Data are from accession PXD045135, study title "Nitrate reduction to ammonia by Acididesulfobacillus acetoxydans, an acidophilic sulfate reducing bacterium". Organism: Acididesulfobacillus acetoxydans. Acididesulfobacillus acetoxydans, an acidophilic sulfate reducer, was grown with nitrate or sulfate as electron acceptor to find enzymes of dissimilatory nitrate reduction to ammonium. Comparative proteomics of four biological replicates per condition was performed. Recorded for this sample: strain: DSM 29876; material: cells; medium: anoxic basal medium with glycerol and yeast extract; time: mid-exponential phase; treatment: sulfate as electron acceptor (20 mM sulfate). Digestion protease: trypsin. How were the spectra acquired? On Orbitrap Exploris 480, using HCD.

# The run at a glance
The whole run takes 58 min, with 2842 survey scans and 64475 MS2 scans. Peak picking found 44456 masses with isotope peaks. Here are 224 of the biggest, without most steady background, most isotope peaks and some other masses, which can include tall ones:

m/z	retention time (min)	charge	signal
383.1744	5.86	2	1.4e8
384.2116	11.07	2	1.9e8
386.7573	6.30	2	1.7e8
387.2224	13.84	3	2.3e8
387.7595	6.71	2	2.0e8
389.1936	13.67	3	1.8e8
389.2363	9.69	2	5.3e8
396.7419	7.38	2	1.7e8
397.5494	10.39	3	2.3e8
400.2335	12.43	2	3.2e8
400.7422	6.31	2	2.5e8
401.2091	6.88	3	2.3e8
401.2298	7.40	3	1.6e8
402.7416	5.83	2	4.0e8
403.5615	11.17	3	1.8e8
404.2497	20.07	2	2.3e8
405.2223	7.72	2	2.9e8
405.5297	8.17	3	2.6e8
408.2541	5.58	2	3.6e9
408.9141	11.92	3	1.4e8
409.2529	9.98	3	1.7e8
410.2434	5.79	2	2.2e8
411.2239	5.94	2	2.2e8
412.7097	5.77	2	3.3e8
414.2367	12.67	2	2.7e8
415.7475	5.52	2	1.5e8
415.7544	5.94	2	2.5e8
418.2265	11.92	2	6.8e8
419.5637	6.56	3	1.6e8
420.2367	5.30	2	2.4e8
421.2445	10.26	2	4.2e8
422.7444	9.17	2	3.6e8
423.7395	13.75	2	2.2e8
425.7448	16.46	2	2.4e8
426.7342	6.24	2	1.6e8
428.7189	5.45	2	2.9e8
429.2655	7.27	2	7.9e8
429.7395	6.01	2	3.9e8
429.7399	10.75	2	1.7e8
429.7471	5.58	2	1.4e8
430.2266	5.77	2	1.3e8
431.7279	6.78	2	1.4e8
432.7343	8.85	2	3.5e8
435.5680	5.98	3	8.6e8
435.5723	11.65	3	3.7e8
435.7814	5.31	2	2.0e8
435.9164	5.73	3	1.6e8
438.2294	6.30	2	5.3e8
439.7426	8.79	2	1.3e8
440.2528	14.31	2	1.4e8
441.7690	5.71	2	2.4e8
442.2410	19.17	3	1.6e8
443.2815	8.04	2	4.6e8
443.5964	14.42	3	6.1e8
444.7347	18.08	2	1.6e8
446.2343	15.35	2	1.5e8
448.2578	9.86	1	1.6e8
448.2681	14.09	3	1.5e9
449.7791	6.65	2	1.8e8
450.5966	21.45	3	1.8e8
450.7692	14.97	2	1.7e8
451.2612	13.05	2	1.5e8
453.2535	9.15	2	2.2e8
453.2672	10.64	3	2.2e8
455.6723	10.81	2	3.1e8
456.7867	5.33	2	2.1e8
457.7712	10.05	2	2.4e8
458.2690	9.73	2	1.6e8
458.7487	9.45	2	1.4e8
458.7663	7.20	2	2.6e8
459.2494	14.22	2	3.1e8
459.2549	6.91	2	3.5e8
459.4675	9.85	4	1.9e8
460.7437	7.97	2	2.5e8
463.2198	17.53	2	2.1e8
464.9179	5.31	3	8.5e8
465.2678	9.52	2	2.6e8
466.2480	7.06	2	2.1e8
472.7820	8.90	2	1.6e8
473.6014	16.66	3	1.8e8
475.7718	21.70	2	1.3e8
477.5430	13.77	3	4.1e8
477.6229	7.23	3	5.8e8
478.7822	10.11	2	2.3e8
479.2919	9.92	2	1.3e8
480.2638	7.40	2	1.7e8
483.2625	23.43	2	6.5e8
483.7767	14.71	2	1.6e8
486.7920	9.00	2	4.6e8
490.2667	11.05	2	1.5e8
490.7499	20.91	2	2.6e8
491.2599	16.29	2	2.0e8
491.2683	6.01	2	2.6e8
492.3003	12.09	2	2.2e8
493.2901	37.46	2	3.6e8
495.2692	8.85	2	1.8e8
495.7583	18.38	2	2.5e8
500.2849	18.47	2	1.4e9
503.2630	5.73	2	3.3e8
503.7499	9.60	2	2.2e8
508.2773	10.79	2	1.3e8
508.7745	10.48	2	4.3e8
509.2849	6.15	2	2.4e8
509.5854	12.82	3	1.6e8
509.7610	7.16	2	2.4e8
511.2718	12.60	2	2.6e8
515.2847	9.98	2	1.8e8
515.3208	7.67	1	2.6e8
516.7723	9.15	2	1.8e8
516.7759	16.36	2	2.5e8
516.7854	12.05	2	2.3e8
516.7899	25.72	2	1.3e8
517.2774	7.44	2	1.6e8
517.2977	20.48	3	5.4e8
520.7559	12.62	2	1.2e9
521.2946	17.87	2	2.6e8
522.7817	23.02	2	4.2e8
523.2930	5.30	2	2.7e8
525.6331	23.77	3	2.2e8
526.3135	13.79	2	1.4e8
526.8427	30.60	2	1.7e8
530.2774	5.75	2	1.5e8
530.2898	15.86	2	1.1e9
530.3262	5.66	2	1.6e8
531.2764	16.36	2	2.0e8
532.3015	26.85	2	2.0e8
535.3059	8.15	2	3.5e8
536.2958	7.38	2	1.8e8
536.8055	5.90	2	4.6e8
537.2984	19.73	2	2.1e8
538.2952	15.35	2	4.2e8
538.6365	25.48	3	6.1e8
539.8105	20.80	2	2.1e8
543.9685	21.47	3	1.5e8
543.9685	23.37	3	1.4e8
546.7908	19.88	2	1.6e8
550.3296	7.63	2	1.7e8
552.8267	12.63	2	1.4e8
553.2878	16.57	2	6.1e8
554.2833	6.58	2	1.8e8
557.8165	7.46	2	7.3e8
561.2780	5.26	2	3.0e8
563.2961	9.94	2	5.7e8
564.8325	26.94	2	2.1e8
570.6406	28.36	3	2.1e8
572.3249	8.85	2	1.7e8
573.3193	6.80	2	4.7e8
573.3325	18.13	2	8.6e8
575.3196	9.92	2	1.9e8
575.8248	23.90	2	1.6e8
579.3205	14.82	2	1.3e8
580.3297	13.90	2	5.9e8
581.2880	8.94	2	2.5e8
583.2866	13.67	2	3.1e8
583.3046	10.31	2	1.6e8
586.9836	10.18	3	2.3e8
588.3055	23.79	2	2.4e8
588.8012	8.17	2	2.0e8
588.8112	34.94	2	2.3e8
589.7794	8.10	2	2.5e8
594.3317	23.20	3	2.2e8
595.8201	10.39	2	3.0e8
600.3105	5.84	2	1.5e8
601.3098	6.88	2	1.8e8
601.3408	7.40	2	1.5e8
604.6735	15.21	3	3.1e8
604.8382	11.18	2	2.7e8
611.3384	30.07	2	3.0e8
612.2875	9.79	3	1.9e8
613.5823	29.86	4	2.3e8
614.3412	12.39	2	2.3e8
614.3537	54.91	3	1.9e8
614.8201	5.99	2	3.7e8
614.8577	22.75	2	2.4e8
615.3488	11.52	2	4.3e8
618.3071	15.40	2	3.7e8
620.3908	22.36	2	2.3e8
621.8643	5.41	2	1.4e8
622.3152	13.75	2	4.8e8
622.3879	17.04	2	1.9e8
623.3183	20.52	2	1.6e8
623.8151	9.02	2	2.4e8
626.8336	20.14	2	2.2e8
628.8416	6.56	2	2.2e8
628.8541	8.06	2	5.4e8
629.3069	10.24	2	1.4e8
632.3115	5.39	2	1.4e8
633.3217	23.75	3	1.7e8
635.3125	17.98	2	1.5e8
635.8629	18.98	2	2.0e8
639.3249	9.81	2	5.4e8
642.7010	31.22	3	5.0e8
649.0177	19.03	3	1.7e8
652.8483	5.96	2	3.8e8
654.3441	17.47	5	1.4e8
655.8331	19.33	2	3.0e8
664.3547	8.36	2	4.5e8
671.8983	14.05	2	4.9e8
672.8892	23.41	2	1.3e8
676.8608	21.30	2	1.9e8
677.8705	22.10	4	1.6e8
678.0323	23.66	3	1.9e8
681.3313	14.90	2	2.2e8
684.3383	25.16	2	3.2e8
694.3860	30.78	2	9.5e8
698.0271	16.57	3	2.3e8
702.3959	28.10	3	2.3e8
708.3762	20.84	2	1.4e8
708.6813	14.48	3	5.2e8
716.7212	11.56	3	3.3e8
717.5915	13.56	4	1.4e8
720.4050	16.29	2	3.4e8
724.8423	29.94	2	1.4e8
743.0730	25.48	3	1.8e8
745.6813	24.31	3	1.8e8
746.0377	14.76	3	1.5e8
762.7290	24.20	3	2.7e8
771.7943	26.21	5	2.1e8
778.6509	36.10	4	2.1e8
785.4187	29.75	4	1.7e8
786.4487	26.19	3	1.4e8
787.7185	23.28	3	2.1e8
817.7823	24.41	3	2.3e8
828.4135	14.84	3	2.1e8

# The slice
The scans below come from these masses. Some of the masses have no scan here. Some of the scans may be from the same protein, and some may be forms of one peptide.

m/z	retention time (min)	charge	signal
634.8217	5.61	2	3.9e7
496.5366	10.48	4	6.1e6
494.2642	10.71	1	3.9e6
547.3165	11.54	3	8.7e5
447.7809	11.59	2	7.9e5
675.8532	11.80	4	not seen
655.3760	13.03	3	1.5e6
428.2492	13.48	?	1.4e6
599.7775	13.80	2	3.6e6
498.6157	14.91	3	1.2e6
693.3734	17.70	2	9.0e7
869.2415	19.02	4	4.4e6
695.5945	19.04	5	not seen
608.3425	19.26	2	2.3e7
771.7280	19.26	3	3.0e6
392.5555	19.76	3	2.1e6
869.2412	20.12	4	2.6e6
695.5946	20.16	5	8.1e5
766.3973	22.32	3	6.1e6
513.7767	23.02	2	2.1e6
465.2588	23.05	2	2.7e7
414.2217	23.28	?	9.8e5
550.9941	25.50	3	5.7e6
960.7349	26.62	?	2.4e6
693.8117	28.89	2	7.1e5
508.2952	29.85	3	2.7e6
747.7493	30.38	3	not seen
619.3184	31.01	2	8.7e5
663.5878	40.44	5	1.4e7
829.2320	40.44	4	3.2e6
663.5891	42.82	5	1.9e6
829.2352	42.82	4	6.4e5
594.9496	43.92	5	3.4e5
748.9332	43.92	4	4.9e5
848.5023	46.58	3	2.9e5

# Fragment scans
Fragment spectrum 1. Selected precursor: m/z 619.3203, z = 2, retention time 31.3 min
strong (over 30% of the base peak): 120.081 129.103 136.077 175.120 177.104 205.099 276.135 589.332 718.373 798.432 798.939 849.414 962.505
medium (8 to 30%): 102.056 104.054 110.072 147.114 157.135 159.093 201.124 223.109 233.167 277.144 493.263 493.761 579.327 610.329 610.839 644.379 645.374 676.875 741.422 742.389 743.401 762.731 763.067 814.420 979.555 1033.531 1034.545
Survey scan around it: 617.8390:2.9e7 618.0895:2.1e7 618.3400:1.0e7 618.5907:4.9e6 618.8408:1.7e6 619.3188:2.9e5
Interpreted peaks: {"y1 +R": 175.120, "y5": 589.332, "y6 +E": 718.373, "y7 +M": 849.414, "y8 +L": 962.505, "y9 +A": 1033.531, "b2 +GF": 205.099, "b3 +A": 276.135, "a2": 177.104, "immonium E": 102.056, "immonium M": 104.054, "immonium F": 120.081}
Peptide call: GFALMESVVER (confidence 99%)
From: RNA 2',3'-cyclic phosphodiesterase (DEACI_0345, A0A8S0X6E8)

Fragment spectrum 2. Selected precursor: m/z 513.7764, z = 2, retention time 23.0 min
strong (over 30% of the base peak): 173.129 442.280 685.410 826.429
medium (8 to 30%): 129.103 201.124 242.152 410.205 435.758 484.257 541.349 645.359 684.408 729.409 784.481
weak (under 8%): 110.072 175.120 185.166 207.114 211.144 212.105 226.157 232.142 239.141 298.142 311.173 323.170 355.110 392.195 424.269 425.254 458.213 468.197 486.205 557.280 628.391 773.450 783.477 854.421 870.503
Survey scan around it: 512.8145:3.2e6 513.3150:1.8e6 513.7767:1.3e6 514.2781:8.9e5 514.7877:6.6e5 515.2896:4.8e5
Interpreted peaks: {"y1 +R": 175.120, "y2 +G": 232.142, "y4 +PI": 442.280, "y5 +V": 541.349, "y7 +GM": 729.409, "y8 +D(-h2o)": 826.429, "b2 +SI": 201.124, "b3 +D(-h2o)": 298.142, "b5 +GM": 486.205, "y4-18": 424.269, "y4-17": 425.254, "b5-18": 468.197, "a2": 173.129, "a5": 458.213, "int. PI": 211.144}
Peptide call: SID(-h2o)GMVPIGR (confidence 90%)
From: ATP synthase subunit alpha (atpA, A0A8S0W1Q7)

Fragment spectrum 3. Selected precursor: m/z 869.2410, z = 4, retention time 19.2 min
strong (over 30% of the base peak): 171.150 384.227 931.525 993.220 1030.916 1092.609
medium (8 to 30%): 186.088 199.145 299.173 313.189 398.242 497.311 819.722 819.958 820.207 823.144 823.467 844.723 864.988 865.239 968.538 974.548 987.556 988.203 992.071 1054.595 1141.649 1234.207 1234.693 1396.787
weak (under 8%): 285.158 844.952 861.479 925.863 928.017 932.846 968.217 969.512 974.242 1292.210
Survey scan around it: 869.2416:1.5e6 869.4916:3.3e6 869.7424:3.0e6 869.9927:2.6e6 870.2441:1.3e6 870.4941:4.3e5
Interpreted peaks: {"y17(2+)": 928.017, "y18(2+) +K": 992.071, "y23(2+)": 1234.207, "y23(3+)": 823.144, "y24(3+) +D": 861.479, "y26(2+) +PI": 1396.787, "y26(3+)": 931.525, "y28(3+) +GQ": 993.220, "y29(3+) +L": 1030.916, "y30(3+) +A": 1054.595, "y31(3+) +N": 1092.609, "b2 +VV": 199.145, "b3 +N": 313.189, "b4 +A": 384.227, "b5 +L": 497.311, "b21(2+)": 1141.649, "a2": 171.150, "prec-17(4+)": 864.988, "int. NA": 186.088, "int. VNA": 285.158, "int. NAL": 299.173, "int. VNAL": 398.242, "prec-17(4+) 13C": 865.239}
Peptide call: VVNALGQPIDGKGEIKTNKYRPIESPAPGVVAR (confidence 90%)
From: ATP synthase subunit alpha (atpA, A0A8S0W1Q7)

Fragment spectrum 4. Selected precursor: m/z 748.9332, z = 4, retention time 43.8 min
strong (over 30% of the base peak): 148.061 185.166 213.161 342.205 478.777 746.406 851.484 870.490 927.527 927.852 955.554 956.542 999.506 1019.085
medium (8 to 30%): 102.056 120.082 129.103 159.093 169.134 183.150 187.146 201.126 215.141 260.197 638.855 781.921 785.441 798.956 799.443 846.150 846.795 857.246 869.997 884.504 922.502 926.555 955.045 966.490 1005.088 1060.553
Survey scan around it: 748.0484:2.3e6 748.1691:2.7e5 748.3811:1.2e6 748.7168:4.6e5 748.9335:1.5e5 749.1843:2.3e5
Interpreted peaks: {"y2 +IK": 260.197, "y7": 746.406, "y9 +PI": 956.542, "y9(2+)": 478.777, "y25(3+)": 851.484, "y26(3+) +V": 884.504, "y27(3+) +E": 927.527, "b2 +IV": 213.161, "b3 +E": 342.205, "b17(2+)": 869.997, "b18(2+) +L": 926.555, "b19(2+) +G": 955.045, "b20(2+) +Q": 1019.085, "y1-18": 129.103, "a2": 185.166, "immonium E": 102.056, "b19(2+) 13C": 955.554}
Peptide call: IVEVPVGEALIGRVVNALGQPIDGKGEIK plus a sodium ion in place of a proton (+21.982 Da), site not determined (confidence 40%); or other (confidence 60%)
From: ATP synthase subunit alpha (atpA, A0A8S0W1Q7), if the peptide is right

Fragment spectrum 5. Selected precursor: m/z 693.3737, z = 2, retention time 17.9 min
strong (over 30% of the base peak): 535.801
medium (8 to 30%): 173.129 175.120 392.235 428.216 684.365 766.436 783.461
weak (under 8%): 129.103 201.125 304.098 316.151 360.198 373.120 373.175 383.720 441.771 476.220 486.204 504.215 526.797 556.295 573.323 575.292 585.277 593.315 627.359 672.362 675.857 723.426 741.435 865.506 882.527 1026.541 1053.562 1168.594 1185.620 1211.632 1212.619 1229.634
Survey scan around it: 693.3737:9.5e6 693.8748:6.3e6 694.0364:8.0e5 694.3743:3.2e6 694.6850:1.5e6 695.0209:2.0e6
Compared with scan 2, the neutral mass is about 359.19 Da heavier. Recurring here: that scan's b2 and y1. Moved by the same mass: that scan's y8 to 1185.620 (y11 here).
Interpreted peaks: {"y1 +R": 175.120, "y3 +GQ": 360.198, "y5 +GR": 573.323, "y7 +PI": 783.461, "y7(2+)": 392.235, "y8 +V": 882.527, "y8(2+)": 441.771, "y10(2+) +GM": 535.801, "y11 +D": 1185.620, "y11(2+)": 593.315, "b2 +SI": 201.125, "b3 +D": 316.151, "b4 +G": 373.175, "b5 +M": 504.215, "b10": 1026.541, "b12 +GQ": 1211.632, "y5-17": 556.295, "y7-17": 766.436, "y7-17(2+)": 383.720, "y8-17": 865.506, "y10-17": 1053.562, "y11-17": 1168.594, "b5-18": 486.204, "b6-18": 585.277, "a2": 173.129, "a5": 476.220, "prec-18(2+)": 684.365, "int. DGM": 304.098}
Peptide call: SIDGMVPIGRGQR (confidence 99%)
From: ATP synthase subunit alpha (atpA, A0A8S0W1Q7)

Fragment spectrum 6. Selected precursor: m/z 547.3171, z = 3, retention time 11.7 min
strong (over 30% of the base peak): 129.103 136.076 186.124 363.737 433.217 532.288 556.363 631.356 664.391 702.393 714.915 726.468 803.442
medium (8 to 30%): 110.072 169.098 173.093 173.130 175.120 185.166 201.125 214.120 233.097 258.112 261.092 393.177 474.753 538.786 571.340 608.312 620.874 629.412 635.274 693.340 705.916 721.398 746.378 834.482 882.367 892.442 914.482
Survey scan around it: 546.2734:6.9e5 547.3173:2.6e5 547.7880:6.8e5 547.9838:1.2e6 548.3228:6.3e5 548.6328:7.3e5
Interpreted peaks: {"y6": 629.412, "y7 +P": 726.468, "y7(2+)": 363.737, "b8": 914.482, "y1-18": 129.103, "immonium Y": 136.076}
Peptide call: YRPIESPAPGVVARK (confidence 60%); or other (confidence 40%)
From: ATP synthase subunit alpha (atpA, A0A8S0W1Q7), if the peptide is right

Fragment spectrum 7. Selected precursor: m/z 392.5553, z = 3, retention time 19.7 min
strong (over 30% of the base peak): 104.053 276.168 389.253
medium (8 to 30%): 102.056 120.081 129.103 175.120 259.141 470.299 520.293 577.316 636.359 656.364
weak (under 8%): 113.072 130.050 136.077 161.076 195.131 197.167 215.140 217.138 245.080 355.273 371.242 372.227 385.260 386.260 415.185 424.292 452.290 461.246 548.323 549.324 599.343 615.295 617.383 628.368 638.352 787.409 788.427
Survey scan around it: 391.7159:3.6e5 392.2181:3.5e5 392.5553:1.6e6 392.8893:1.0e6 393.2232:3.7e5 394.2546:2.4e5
Interpreted peaks: {"y1 +R": 175.120, "y2 +T": 276.168, "y3 +L": 389.253, "y3(2+)": 195.131, "y4 +M": 520.293, "y5 +G": 577.316, "b3 +KLL": 355.273, "b4 +D": 470.299, "b5 +E": 599.343, "b6 +G": 656.364, "b7 +M": 787.409, "y2-17": 259.141, "y3-18": 371.242, "y3-17": 372.227, "b4-18": 452.290, "b6-18": 638.352, "a6": 628.368, "int. LT": 215.140, "int. DE": 245.080, "int. LDEG": 415.185, "immonium E": 102.056, "immonium M": 104.053}
Peptide call: KLLDEGMLTR (confidence 99%)
From: Uncharacterized protein (DEACI_2496, A0A8S0XXK7)

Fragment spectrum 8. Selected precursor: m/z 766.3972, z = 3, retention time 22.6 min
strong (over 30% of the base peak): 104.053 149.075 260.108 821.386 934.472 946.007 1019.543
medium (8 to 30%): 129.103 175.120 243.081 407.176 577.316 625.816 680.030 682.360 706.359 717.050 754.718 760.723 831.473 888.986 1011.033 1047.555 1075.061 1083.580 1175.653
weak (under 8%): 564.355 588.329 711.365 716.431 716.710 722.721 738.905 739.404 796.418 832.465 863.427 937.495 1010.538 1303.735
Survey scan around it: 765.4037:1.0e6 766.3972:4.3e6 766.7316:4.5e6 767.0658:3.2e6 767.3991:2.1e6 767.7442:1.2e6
Interpreted peaks: {"y1 +R": 175.120, "y5": 577.316, "y6 +E": 706.359, "y7 +D": 821.386, "y8 +L": 934.472, "y9 +L": 1047.555, "y10 +K": 1175.653, "y10(2+)": 588.329, "y12(2+) +KK": 716.431, "y14(2+) +TE": 831.473, "y15(2+) +D": 888.986, "y16(2+) +N": 946.007, "y17(2+) +F": 1019.543, "y17(3+)": 680.030, "y18(2+) +Q": 1083.580, "y18(3+)": 722.721, "b2 +MQ": 260.108, "b3 +F": 407.176, "b10(2+)": 625.816, "b11(2+) +L": 682.360, "b12(2+) +L": 738.905, "b13(2+) +D": 796.418, "y16-17(2+)": 937.495, "y17-18(2+)": 1010.538, "y17-17(2+)": 1011.033, "y18-17(2+)": 1075.061, "b2-17": 243.081, "prec-17(3+)": 760.723, "immonium M": 104.053, "b12(2+) 13C": 739.404}
Peptide call: MQFNDTEKKKLLDEGMLTR (confidence 99%)
From: Uncharacterized protein (DEACI_2496, A0A8S0XXK7)

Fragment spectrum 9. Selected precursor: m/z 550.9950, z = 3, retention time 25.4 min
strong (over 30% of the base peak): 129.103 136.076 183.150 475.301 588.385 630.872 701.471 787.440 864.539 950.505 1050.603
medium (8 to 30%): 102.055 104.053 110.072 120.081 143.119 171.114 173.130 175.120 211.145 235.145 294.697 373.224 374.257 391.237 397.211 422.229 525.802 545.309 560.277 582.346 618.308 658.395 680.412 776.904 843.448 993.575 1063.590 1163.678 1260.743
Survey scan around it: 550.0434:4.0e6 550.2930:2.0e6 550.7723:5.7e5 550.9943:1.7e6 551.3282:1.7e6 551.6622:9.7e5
Interpreted peaks: {"y1 +R": 175.120, "y3 +AK": 374.257, "y4 +T": 475.301, "y5 +L": 588.385, "y5(2+)": 294.697, "y6 +L": 701.471, "y7 +Y": 864.539, "y8 +E": 993.575, "y9 +G": 1050.603, "y9(2+)": 525.802, "y10 +L": 1163.678, "y10(2+)": 582.346, "y11 +P": 1260.743, "y11(2+)": 630.872, "y12(2+) +V": 680.412, "b3 +KYV": 391.237, "b6 +PLG": 658.395, "b7 +E": 787.440, "b8 +Y": 950.505, "b9 +L": 1063.590, "b3-18": 373.224, "int. LG-28": 143.119, "int. LG": 171.114, "int. PL-28": 183.150, "int. PL": 211.145, "int. PLGE": 397.211, "int. PLGEY": 560.277, "immonium E": 102.055, "immonium Y": 136.076}
Peptide call: KYVPLGEYLLTAKR (confidence 99%)
From: RNA 2',3'-cyclic phosphodiesterase (DEACI_0345, A0A8S0X6E8)

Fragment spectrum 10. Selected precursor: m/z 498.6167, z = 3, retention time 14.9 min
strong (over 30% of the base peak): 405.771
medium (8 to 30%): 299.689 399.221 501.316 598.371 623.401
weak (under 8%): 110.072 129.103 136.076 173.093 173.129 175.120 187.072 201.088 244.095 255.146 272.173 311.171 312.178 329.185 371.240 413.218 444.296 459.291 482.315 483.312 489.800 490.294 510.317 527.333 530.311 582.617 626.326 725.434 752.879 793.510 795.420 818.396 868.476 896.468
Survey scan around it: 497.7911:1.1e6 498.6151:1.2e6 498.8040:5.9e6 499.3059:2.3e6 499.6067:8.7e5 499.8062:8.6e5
Interpreted peaks: {"y1 +R": 175.120, "y4 +VVA": 444.296, "y5 +G": 501.316, "y6 +P": 598.371, "y6(2+)": 299.689, "b4": 530.311, "b7(2+) +ES(-h2o)P": 413.218, "b8 +A": 896.468, "a8": 868.476, "immonium Y": 136.076}
Peptide call: YRPIES(-h2o)PAPGVVAR (confidence 20%); or YRPIE(-h2o)SPAPGVVAR (confidence 20%); or other (confidence 60%)
Same sequence; the site is what is uncertain.
From: ATP synthase subunit alpha (atpA, A0A8S0W1Q7), if the peptide is right

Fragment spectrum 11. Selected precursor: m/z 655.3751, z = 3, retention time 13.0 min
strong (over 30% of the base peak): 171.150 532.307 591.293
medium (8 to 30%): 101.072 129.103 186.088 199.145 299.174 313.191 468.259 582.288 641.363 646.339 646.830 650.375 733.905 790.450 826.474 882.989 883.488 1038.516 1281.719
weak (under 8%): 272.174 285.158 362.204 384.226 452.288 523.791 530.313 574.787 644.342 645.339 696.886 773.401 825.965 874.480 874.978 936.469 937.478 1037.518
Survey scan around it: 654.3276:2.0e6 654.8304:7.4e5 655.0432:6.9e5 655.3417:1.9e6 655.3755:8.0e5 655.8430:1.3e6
Interpreted peaks: {"y3 +TNK": 362.204, "y12(2+)": 650.375, "y16(2+)": 826.474, "y17(2+) +N": 883.488, "b2 +VV": 199.145, "b3 +N": 313.191, "b4 +A": 384.226, "y1-18": 129.103, "y12-18": 1281.719, "y12-18(2+)": 641.363, "y13-18(2+)": 696.886, "y17-18(2+)": 874.480, "y17-17(2+)": 874.978, "a2": 171.150, "int. VNA": 285.158, "int. NAL": 299.174}
Peptide call: VVNALGQ(-nh3)PIDGKGEIKTNK (confidence 35%); or other (confidence 65%)
From: ATP synthase subunit alpha (atpA, A0A8S0W1Q7), if the peptide is right

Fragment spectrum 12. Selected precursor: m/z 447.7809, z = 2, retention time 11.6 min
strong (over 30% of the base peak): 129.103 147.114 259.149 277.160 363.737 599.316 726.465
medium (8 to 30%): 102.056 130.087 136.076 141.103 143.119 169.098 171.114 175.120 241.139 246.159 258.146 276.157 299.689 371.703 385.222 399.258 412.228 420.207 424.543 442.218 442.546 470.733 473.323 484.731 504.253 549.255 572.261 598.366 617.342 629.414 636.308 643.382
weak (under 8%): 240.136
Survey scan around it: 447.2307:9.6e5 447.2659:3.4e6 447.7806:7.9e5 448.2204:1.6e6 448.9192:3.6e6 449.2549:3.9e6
Interpreted peaks: {"y1 +K": 147.114, "y4 +VAR": 473.323, "y6 +GV": 629.414, "y7 +P": 726.465, "y7(2+)": 363.737, "y8(2+) +A": 399.258, "b2 +PA": 169.098, "y1-18": 129.103, "y1-17": 130.087, "a2": 141.103}
Peptide call: PAPGVVARK (confidence 99%)
From: ATP synthase subunit alpha (atpA, A0A8S0W1Q7)

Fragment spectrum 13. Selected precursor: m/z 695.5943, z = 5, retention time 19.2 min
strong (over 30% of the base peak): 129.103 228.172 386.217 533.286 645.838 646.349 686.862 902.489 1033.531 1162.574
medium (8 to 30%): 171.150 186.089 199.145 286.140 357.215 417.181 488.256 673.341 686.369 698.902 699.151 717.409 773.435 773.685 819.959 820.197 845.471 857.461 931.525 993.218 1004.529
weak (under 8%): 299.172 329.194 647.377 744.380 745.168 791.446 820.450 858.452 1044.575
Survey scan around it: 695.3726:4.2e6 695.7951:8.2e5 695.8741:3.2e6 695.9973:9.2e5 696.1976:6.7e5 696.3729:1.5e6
The same neutral mass as scan 3, in a different charge state and at about the same time. Shared peaks include that scan's b2, y26(3+) and y28(3+).
Interpreted peaks: {"y26(3+)": 931.525, "y28(3+) +GQ": 993.218, "b2 +VV": 199.145, "a2": 171.150}
Peptide call: VVNALGQPIDGKGEIKTNKYRPIESPAPGVVAR (confidence 60%); or other (confidence 40%)
From: ATP synthase subunit alpha (atpA, A0A8S0W1Q7), if the peptide is right
Probable co-eluting peptide: VKEMGQALFGPGR, 2+, precursor 695.37. Ions: b2 228.172, y3 329.194, b3 357.215, y4 386.217, b4 488.256, y5 533.286, y7 717.409, b8 857.461, y9 902.489, b9 1004.529, y10 1033.531, y11 1162.574

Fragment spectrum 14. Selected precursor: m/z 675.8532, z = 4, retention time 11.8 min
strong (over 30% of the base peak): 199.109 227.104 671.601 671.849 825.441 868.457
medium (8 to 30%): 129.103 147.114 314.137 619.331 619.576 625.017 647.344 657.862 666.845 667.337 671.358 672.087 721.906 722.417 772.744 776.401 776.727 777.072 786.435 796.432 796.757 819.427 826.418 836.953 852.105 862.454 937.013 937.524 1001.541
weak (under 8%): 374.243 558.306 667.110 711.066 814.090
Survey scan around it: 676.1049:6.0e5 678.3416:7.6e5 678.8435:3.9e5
Interpreted peaks: no ion series assigned
Peptide call: no peptide assigned

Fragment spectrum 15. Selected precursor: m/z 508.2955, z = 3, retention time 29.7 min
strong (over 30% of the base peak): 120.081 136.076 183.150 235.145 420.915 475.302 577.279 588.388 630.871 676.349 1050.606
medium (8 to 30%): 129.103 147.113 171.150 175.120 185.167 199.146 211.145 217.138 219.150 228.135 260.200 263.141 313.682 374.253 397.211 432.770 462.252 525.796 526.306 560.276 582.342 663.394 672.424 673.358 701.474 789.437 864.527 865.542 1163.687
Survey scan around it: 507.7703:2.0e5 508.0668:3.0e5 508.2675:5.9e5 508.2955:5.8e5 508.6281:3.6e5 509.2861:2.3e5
Against scan 9, this peptide measures about 128.10 Da lighter. Shared peaks include that scan's y5, y6, y7, y9, y9(2+), y10, y10(2+) and y11(2+). Shifted by that mass: that scan's b3 to 263.141 (b2 here).
Interpreted peaks: {"y1 +R": 175.120, "y3 +AK": 374.253, "y4 +T": 475.302, "y5 +L": 588.388, "y6 +L": 701.474, "y7 +Y": 864.527, "y7(2+)": 432.770, "y9 +GE": 1050.606, "y9(2+)": 525.796, "y10 +L": 1163.687, "y10(2+)": 582.342, "y11(2+) +P": 630.871, "y11(3+)": 420.915, "b2 +YV": 263.141, "a2": 235.145, "int. PL-28": 183.150, "int. PL": 211.145, "int. PLGE": 397.211, "int. PLGEY": 560.276, "int. PLGEYL": 673.358, "immonium Y": 136.076}
Peptide call: YVPLGEYLLTAKR (confidence 99%)
From: RNA 2',3'-cyclic phosphodiesterase (DEACI_0345, A0A8S0X6E8)

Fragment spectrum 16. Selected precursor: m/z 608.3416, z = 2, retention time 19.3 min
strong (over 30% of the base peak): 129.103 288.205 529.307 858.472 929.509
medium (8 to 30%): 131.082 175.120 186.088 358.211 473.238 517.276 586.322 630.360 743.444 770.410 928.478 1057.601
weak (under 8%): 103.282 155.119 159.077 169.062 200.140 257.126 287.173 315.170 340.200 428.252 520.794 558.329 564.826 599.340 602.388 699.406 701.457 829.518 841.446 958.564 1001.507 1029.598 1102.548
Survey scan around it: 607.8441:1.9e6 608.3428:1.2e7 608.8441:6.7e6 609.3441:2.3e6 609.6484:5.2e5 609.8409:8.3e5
Interpreted peaks: {"y1 +R": 175.120, "y2 +I": 288.205, "y4 +ND": 517.276, "y5 +L": 630.360, "y6 +I": 743.444, "y7 +D": 858.472, "y8 +A": 929.509, "y9 +K": 1057.601, "y9(2+)": 529.307, "y10(2+) +A": 564.826, "b2 +SA": 159.077, "b3 +K": 287.173, "b4 +A": 358.211, "b5 +D": 473.238, "b6 +I": 586.322, "b7 +L": 699.406, "b9 +ND": 928.478, "y7-17": 841.446, "y9-17(2+)": 520.794, "b4-18": 340.200, "a2": 131.082, "a6": 558.329, "prec-18(2+)": 599.340, "int. AK": 200.140, "int. KAD": 315.170, "int. KADI": 428.252}
Peptide call: SAKADILNDIR (confidence 99%)
From: ATP synthase subunit alpha (atpA, A0A8S0W1Q7)
Probable co-eluting peptide: GQAEGAVSIAAIK, 2+, precursor 607.84. Ions: b2 186.088, b3 257.126, y6 602.388, y7 701.457, y9 829.518, y10 958.564, y11 1029.598

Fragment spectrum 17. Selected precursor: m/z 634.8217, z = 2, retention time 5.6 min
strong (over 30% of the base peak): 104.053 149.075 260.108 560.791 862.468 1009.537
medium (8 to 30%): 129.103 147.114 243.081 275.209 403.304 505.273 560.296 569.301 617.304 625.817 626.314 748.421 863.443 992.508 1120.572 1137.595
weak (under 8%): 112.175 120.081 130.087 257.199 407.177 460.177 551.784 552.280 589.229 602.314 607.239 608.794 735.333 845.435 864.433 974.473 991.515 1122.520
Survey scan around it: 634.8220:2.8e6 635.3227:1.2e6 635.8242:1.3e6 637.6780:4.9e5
Against scan 8, the neutral mass is about 1028.54 Da lighter. Shared peaks include scan 8's b2 and b3. Shifted by that mass, divided by the ion's charge: that scan's y10 to 147.114 (y1 here), y17(2+) to 505.273 (y8(2+) here), y18(2+) to 569.301 (y9(2+) here).
Interpreted peaks: {"y1 +K": 147.114, "y2 +K": 275.209, "y3 +K": 403.304, "y6 +DTE": 748.421, "y7 +N": 862.468, "y8 +F": 1009.537, "y8(2+)": 505.273, "y9 +Q": 1137.595, "y9(2+)": 569.301, "b2 +MQ": 260.108, "b3 +F": 407.177, "b9": 1122.520, "y1-18": 129.103, "y1-17": 130.087, "y2-18": 257.199, "y7-17": 845.435, "y8-17": 992.508, "y9-17": 1120.572, "y9-18(2+)": 560.296, "y9-17(2+)": 560.791, "b2-17": 243.081, "prec-18(2+)": 625.817, "prec-17(2+)": 626.314, "immonium M": 104.053, "immonium F": 120.081}
Peptide call: MQFNDTEKKK (confidence 99%)
From: Uncharacterized protein (DEACI_2496, A0A8S0XXK7)

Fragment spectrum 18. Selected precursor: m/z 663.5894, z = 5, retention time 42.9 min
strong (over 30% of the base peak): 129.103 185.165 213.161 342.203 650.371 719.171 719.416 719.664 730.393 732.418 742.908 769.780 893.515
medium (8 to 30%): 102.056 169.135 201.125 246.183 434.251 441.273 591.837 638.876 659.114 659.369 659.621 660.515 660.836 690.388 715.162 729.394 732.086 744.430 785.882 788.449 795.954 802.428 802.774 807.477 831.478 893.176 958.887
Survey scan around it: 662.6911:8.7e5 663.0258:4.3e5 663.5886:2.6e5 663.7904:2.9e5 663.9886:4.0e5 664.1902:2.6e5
Interpreted peaks: {"y12(2+)": 650.371, "y14(2+) +GQ": 742.908, "y21(3+)": 732.086, "y22(3+) +I": 769.780, "y23(3+) +L": 807.477, "y26(3+) +GEA": 893.176, "b2 +IV": 213.161, "b3 +E": 342.203, "b4 +V": 441.273, "y1-18": 129.103, "a2": 185.165, "immonium E": 102.056, "y21(3+) 13C": 732.418, "y26(3+) 13C": 893.515}
Peptide call: IVEVPVGEALIGRVVNALGQPIDGKGEIKTNK (confidence 90%)
From: ATP synthase subunit alpha (atpA, A0A8S0W1Q7)

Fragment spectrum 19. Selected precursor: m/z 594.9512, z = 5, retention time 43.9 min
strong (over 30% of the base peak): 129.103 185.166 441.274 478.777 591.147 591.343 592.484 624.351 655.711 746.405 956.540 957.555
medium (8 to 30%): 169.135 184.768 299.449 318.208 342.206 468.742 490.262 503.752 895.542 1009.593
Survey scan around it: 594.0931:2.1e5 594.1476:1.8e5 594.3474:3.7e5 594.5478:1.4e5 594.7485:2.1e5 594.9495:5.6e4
Relative to scan 18, this peptide measures about 343.19 Da lighter. The peaks in common include scan 18's b3 and b4. Moved by the same mass, divided by the ion's charge: scan 18's y12(2+) to 478.777 (y9(2+) here).
Interpreted peaks: {"y7": 746.405, "y9 +PI": 956.540, "y9(2+)": 478.777, "b3 +IVE": 342.206, "b4 +V": 441.274, "y1-18": 129.103, "a2": 185.166, "prec-18(5+)": 591.343}
Peptide call: IVEVPVGEALIGRVVNALGQPIDGKGEIK (confidence 60%); or other (confidence 40%)
From: ATP synthase subunit alpha (atpA, A0A8S0W1Q7), if the peptide is right

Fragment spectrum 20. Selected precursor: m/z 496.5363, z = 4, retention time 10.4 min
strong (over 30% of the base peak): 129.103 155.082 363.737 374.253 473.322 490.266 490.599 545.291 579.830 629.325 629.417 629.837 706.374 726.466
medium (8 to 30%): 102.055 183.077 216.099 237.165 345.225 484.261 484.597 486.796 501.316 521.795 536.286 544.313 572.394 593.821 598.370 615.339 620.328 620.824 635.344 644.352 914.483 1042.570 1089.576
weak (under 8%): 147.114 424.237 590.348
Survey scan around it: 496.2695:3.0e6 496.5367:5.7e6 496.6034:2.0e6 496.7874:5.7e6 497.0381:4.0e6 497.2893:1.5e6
Against scan 12, this peptide measures about 1088.57 Da heavier. The peaks in common include scan 12's y1, y4, y6, y7 and y7(2+).
Interpreted peaks: {"y1 +K": 147.114, "y3 +AR": 374.253, "y4 +V": 473.322, "y4(2+)": 237.165, "y5 +V": 572.394, "y6 +G": 629.417, "y7 +P": 726.466, "y7(2+)": 363.737, "b2 +TN": 216.099, "b9": 1089.576, "b9(2+)": 545.291, "b10(2+) +P": 593.821, "b13(2+) +APG": 706.374, "y1-18": 129.103, "b9-18(2+)": 536.286, "b11-18(2+)": 620.328, "b11-17(2+)": 620.824, "int. PG": 155.082, "immonium E": 102.055}
Peptide call: TNKYRPIESPAPGVVARK (confidence 99%)
From: ATP synthase subunit alpha (atpA, A0A8S0W1Q7)

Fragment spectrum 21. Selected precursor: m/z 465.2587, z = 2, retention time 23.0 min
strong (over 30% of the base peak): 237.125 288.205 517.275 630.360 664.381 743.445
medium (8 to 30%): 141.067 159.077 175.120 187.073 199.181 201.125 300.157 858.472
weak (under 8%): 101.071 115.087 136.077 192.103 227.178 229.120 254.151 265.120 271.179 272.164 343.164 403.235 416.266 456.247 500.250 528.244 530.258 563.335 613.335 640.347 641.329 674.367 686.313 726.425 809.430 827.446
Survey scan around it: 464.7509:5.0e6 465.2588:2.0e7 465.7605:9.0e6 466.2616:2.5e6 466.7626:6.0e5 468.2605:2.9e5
Against scan 16, the neutral mass is about 286.17 Da lighter. Recurring here: that scan's y1, y2, y4, y5, y6 and y7. Moved by the same mass: that scan's b5 to 187.073 (b2 here), b6 to 300.157 (b3 here).
Interpreted peaks: {"y1 +R": 175.120, "y2 +I": 288.205, "y3 +D": 403.235, "y4 +N": 517.275, "y5 +L": 630.360, "y6 +I": 743.445, "y7 +D": 858.472, "b2 +AD": 187.073, "b3 +I": 300.157, "y2-17": 271.179, "y4-17": 500.250, "y5-17": 613.335, "y6-17": 726.425, "a2": 159.077, "a3": 272.164, "int. IL-28": 199.181, "int. DI-28": 201.125, "int. IL": 227.178, "int. DI": 229.120, "int. LND": 343.164, "int. DILN": 456.247}
Peptide call: ADILNDIR (confidence 99%)
From: ATP synthase subunit alpha (atpA, A0A8S0W1Q7)
Probable co-eluting peptide: TYTFQLR, 2+, precursor 464.75. Ions: b2 265.120, y3 416.266, y4 563.335, y5 664.381, y6 827.446

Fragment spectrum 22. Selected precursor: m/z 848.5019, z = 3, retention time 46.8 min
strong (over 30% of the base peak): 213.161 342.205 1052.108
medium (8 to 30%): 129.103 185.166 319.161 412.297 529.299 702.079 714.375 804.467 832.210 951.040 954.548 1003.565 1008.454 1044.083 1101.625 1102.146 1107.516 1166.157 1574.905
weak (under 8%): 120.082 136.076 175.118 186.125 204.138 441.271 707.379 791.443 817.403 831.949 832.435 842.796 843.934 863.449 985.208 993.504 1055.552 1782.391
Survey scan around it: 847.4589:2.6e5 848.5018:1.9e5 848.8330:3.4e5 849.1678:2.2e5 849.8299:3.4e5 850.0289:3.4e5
Against scan 18, the neutral mass is about 770.43 Da lighter. Recurring here: scan 18's b2, b3 and b4.
Interpreted peaks: {"y2 +GK": 204.138, "y3 +D": 319.161, "y5 +PI": 529.299, "y7 +GQ": 714.375, "y20(2+)": 1003.565, "y21(2+) +P": 1052.108, "y22(2+) +V": 1101.625, "y23(2+) +E": 1166.157, "b2 +IV": 213.161, "b3 +E": 342.205, "b4 +V": 441.271, "y1-18": 129.103, "y2-18": 186.125, "a2": 185.166}
Peptide call: IVEVPVGEALIGRVVNALGQPIDGK (confidence 90%)
From: ATP synthase subunit alpha (atpA, A0A8S0W1Q7)

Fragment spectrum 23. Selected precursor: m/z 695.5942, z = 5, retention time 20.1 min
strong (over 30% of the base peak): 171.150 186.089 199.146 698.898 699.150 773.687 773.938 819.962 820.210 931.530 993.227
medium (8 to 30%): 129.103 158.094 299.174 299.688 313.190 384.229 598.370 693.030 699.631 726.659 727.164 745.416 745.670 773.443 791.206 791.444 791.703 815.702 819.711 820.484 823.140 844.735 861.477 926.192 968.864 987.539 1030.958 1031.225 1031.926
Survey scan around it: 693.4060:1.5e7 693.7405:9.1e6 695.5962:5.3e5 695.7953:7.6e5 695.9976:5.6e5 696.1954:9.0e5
The same neutral mass as scan 3, in a different charge state. The peaks in common include scan 3's b2, b3, b4, y23(3+), y24(3+), y26(3+) and y28(3+).
Interpreted peaks: {"y6": 598.370, "y6(2+)": 299.688, "y15(2+)": 820.484, "y23(3+)": 823.140, "y24(3+) +D": 861.477, "y26(3+) +PI": 931.530, "y28(3+) +GQ": 993.227, "b2 +VV": 199.146, "b3 +N": 313.190, "b4 +A": 384.229, "y1-17": 158.094, "a2": 171.150, "int. NAL": 299.174}
Peptide call: VVNALGQPIDGKGEIKTNKYRPIESPAPGVVAR (confidence 90%)
From: ATP synthase subunit alpha (atpA, A0A8S0W1Q7)

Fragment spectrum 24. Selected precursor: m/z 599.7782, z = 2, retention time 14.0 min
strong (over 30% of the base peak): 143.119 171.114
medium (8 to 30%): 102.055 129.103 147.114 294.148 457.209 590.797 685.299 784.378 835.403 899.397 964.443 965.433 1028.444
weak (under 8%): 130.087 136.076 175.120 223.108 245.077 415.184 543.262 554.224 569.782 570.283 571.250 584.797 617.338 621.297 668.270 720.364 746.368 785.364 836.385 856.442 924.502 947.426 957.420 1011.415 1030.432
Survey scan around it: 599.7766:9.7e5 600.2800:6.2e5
Interpreted peaks: {"y1 +K": 147.114, "y2 +M(ox)": 294.148, "y3 +Y": 457.209, "y4 +N": 571.250, "y5 +N": 685.299, "y6 +V": 784.378, "y7 +D": 899.397, "y8 +E": 1028.444, "b2 +GL": 171.114, "b4 +ED": 415.184, "y1-18": 129.103, "y1-17": 130.087, "y4-17": 554.224, "y5-64": 621.297, "y5-17": 668.270, "y7-64": 835.403, "y8-64": 964.443, "y8-17": 1011.415, "a2": 143.119, "int. ED": 245.077, "immonium E": 102.055, "immonium Y": 136.076}
Peptide call: GLEDVNNYM(ox)K (confidence 99%)
From: Uncharacterized protein (DEACI_2496, A0A8S0XXK7)

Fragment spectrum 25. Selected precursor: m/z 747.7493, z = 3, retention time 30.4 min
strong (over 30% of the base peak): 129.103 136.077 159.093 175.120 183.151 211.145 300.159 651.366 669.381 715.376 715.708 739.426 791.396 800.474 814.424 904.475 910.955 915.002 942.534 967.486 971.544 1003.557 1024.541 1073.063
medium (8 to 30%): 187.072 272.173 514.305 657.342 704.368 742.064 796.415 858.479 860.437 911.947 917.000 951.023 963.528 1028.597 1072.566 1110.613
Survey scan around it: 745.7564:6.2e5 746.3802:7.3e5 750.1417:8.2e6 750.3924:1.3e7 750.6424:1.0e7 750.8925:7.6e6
Against scan 21, this peptide measures about 1311.72 Da heavier. Shared peaks include that scan's b2, b3 and y1.
Interpreted peaks: {"y1 +R": 175.120, "y6": 704.368, "y7 +S": 791.396, "y8 +L": 904.475, "y9 +V": 1003.557, "y14(2+)": 800.474, "y16(2+) +ND": 915.002, "y17(2+) +L": 971.544, "b2 +AD": 187.072, "b3 +I": 300.159, "b10": 1110.613, "b12(2+) +KV": 669.381, "prec-17(3+)": 742.064}
Peptide call: ADILNDIRAQKVLSDELTAR (confidence 90%)
From: ATP synthase subunit alpha (atpA, A0A8S0W1Q7)

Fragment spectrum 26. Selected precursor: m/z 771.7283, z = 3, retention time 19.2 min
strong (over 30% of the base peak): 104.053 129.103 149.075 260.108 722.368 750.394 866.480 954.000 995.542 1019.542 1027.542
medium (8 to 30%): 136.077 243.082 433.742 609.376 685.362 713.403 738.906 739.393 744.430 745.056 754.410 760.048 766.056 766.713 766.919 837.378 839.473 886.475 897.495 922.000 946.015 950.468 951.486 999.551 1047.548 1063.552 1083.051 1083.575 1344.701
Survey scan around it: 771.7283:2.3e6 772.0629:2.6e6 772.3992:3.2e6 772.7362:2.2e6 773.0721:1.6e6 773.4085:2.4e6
Compared with scan 8, the neutral mass is about 15.99 Da heavier. Recurring here: scan 8's b2 and b12(2+). Moved by the same mass, divided by the ion's charge: scan 8's y7 to 837.378, y8 to 950.468, y9 to 1063.552, y14(2+) to 839.473, y16(2+) to 954.000.
Interpreted peaks: {"y7": 837.378, "y8 +L": 950.468, "y9 +L": 1063.552, "y14(2+)": 839.473, "y16(2+) +ND": 954.000, "y17(2+) +F": 1027.542, "y17(3+)": 685.362, "b2 +MQ": 260.108, "b12(2+)": 738.906, "y8-64": 886.475, "y9-64": 999.551, "y16-64(2+)": 922.000, "y17-64(2+)": 995.542, "y18-17(2+)": 1083.051, "b2-17": 243.082, "prec-64(3+)": 750.394, "prec-17(3+)": 766.056, "immonium M": 104.053}
Peptide call: MQFNDTEKKKLLDEGM(ox)LTR (confidence 90%)
From: Uncharacterized protein (DEACI_2496, A0A8S0XXK7)

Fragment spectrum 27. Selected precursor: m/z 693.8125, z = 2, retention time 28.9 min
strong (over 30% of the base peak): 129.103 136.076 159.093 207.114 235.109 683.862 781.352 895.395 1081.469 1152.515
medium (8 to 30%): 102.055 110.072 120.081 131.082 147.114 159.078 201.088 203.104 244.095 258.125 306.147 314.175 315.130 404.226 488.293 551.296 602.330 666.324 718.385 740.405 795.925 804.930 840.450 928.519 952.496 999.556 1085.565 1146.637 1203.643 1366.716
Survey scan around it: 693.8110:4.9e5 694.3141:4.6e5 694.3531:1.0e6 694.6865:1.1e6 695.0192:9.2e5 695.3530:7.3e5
Interpreted peaks: {"y4": 404.226, "y5 +F": 551.296, "y6 +D": 666.324, "y7 +D": 781.352, "y8 +N": 895.395, "y9 +W": 1081.469, "y10 +A": 1152.515, "b2 +SF": 235.109, "b3 +A": 306.147, "a2": 207.114, "int. SA-28": 131.082, "int. SA": 159.078, "int. AW": 258.125, "immonium F": 120.081, "immonium W": 159.093}
Peptide call: SFAWNDDFSAAR (confidence 99%)
From: Glycosyl transferase 2 protein (DEACI_0545, A0A8S0VW19)

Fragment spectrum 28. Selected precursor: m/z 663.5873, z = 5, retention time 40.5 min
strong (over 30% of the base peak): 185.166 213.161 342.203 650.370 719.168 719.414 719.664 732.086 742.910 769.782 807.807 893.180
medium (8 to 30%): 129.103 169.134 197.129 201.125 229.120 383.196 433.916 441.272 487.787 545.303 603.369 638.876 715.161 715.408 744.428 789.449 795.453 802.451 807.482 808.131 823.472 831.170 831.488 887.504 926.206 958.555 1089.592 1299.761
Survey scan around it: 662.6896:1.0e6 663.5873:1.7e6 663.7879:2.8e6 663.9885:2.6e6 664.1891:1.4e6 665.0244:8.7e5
The same precursor as scan 18, but 2 min earlier. Recurring here: that scan's b3, b4, y12(2+), y14(2+), y21(3+), y22(3+), y23(3+) and y26(3+).
Interpreted peaks: {"y7": 789.449, "y9(2+) +GK": 487.787, "y10 +D": 1089.592, "y10(2+)": 545.303, "y12(2+) +PI": 650.370, "y12(3+)": 433.916, "y14(2+) +GQ": 742.910, "y21(3+)": 732.086, "y22(3+) +I": 769.782, "y23(3+) +L": 807.482, "y26(3+) +GEA": 893.180, "y27(3+) +V": 926.206, "y28(3+) +P": 958.555, "b2 +IV": 213.161, "b3 +E": 342.203, "b4 +V": 441.272, "b8": 823.472, "y1-18": 129.103, "y6-17": 715.408, "a2": 185.166, "int. VP-28": 169.134, "int. VP": 197.129, "int. VE-28": 201.125, "int. VE": 229.120, "int. PVGE": 383.196}
Peptide call: IVEVPVGEALIGRVVNALGQPIDGKGEIKTNK (confidence 90%)
From: ATP synthase subunit alpha (atpA, A0A8S0W1Q7)

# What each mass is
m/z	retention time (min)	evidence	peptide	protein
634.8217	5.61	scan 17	MQFNDTEKKK	Uncharacterized protein (A0A8S0XXK7)
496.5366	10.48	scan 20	TNKYRPIESPAPGVVARK	atpA
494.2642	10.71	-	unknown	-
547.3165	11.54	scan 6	YRPIESPAPGVVARK (uncertain)	atpA, if the peptide is right
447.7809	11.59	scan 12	PAPGVVARK	atpA
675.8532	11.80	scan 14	unknown	-
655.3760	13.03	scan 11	VVNALGQ(-nh3)PIDGKGEIKTNK (only a guess)	atpA, if the peptide is right
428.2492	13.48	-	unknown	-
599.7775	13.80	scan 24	GLEDVNNYM(ox)K	Uncharacterized protein (A0A8S0XXK7)
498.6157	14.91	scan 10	YRPIES(-h2o)PAPGVVAR (only a guess)	atpA, if the peptide is right
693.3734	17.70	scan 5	SIDGMVPIGRGQR	atpA
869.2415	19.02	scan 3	VVNALGQPIDGKGEIKTNKYRPIESPAPGVVAR	atpA
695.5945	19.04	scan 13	VVNALGQPIDGKGEIKTNKYRPIESPAPGVVAR (uncertain)	atpA, if the peptide is right
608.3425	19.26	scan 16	SAKADILNDIR	atpA
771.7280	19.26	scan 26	MQFNDTEKKKLLDEGM(ox)LTR	Uncharacterized protein (A0A8S0XXK7)
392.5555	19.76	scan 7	KLLDEGMLTR	Uncharacterized protein (A0A8S0XXK7)
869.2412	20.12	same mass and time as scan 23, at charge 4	VVNALGQPIDGKGEIKTNKYRPIESPAPGVVAR	atpA
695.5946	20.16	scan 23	VVNALGQPIDGKGEIKTNKYRPIESPAPGVVAR	atpA
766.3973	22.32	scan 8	MQFNDTEKKKLLDEGMLTR	Uncharacterized protein (A0A8S0XXK7)
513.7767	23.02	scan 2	SID(-h2o)GMVPIGR	atpA
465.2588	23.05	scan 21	ADILNDIR	atpA
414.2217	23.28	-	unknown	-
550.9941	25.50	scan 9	KYVPLGEYLLTAKR	RNA 2',3'-cyclic phosphodiesterase (A0A8S0X6E8)
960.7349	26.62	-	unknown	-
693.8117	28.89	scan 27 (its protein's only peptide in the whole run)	SFAWNDDFSAAR	Glycosyl transferase 2 protein (A0A8S0VW19) (rests on one peptide)
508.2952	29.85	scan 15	YVPLGEYLLTAKR	RNA 2',3'-cyclic phosphodiesterase (A0A8S0X6E8)
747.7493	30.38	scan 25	ADILNDIRAQKVLSDELTAR	atpA
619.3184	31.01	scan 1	GFALMESVVER	RNA 2',3'-cyclic phosphodiesterase (A0A8S0X6E8)
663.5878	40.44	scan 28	IVEVPVGEALIGRVVNALGQPIDGKGEIKTNK	atpA
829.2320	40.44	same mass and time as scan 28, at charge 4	IVEVPVGEALIGRVVNALGQPIDGKGEIKTNK	atpA
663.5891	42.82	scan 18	IVEVPVGEALIGRVVNALGQPIDGKGEIKTNK	atpA
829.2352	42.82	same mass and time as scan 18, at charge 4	IVEVPVGEALIGRVVNALGQPIDGKGEIKTNK	atpA
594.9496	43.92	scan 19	IVEVPVGEALIGRVVNALGQPIDGKGEIK (uncertain)	atpA, if the peptide is right
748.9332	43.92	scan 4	IVEVPVGEALIGRVVNALGQPIDGKGEIK with a sodium ion in place of a proton (+21.982 Da) (unlocalised) (only a guess)	atpA, if the peptide is right
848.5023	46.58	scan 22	IVEVPVGEALIGRVVNALGQPIDGK	atpA

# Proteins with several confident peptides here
- Scans 1, 9 and 15: 3 peptides of RNA 2',3'-cyclic phosphodiesterase (DEACI_0345, A0A8S0X6E8). These scans cover residues 153-163 and 167-180 of its 183 residues.
- Scans 2, 3, 5, 12, 16, 18, 20, 21, 22, 23, 25 and 28: 10 peptides of ATP synthase subunit alpha (atpA, A0A8S0W1Q7). These scans cover residues 99-145, 157-169 and 471-493 of its 507 residues. Scans 4, 6, 10, 11, 13 and 19 may belong here too.
- Scans 7, 8, 17, 24 and 26: 4 peptides of Uncharacterized protein (DEACI_2496, A0A8S0XXK7). These scans cover residues 1-19 and 53-62 of its 69 residues.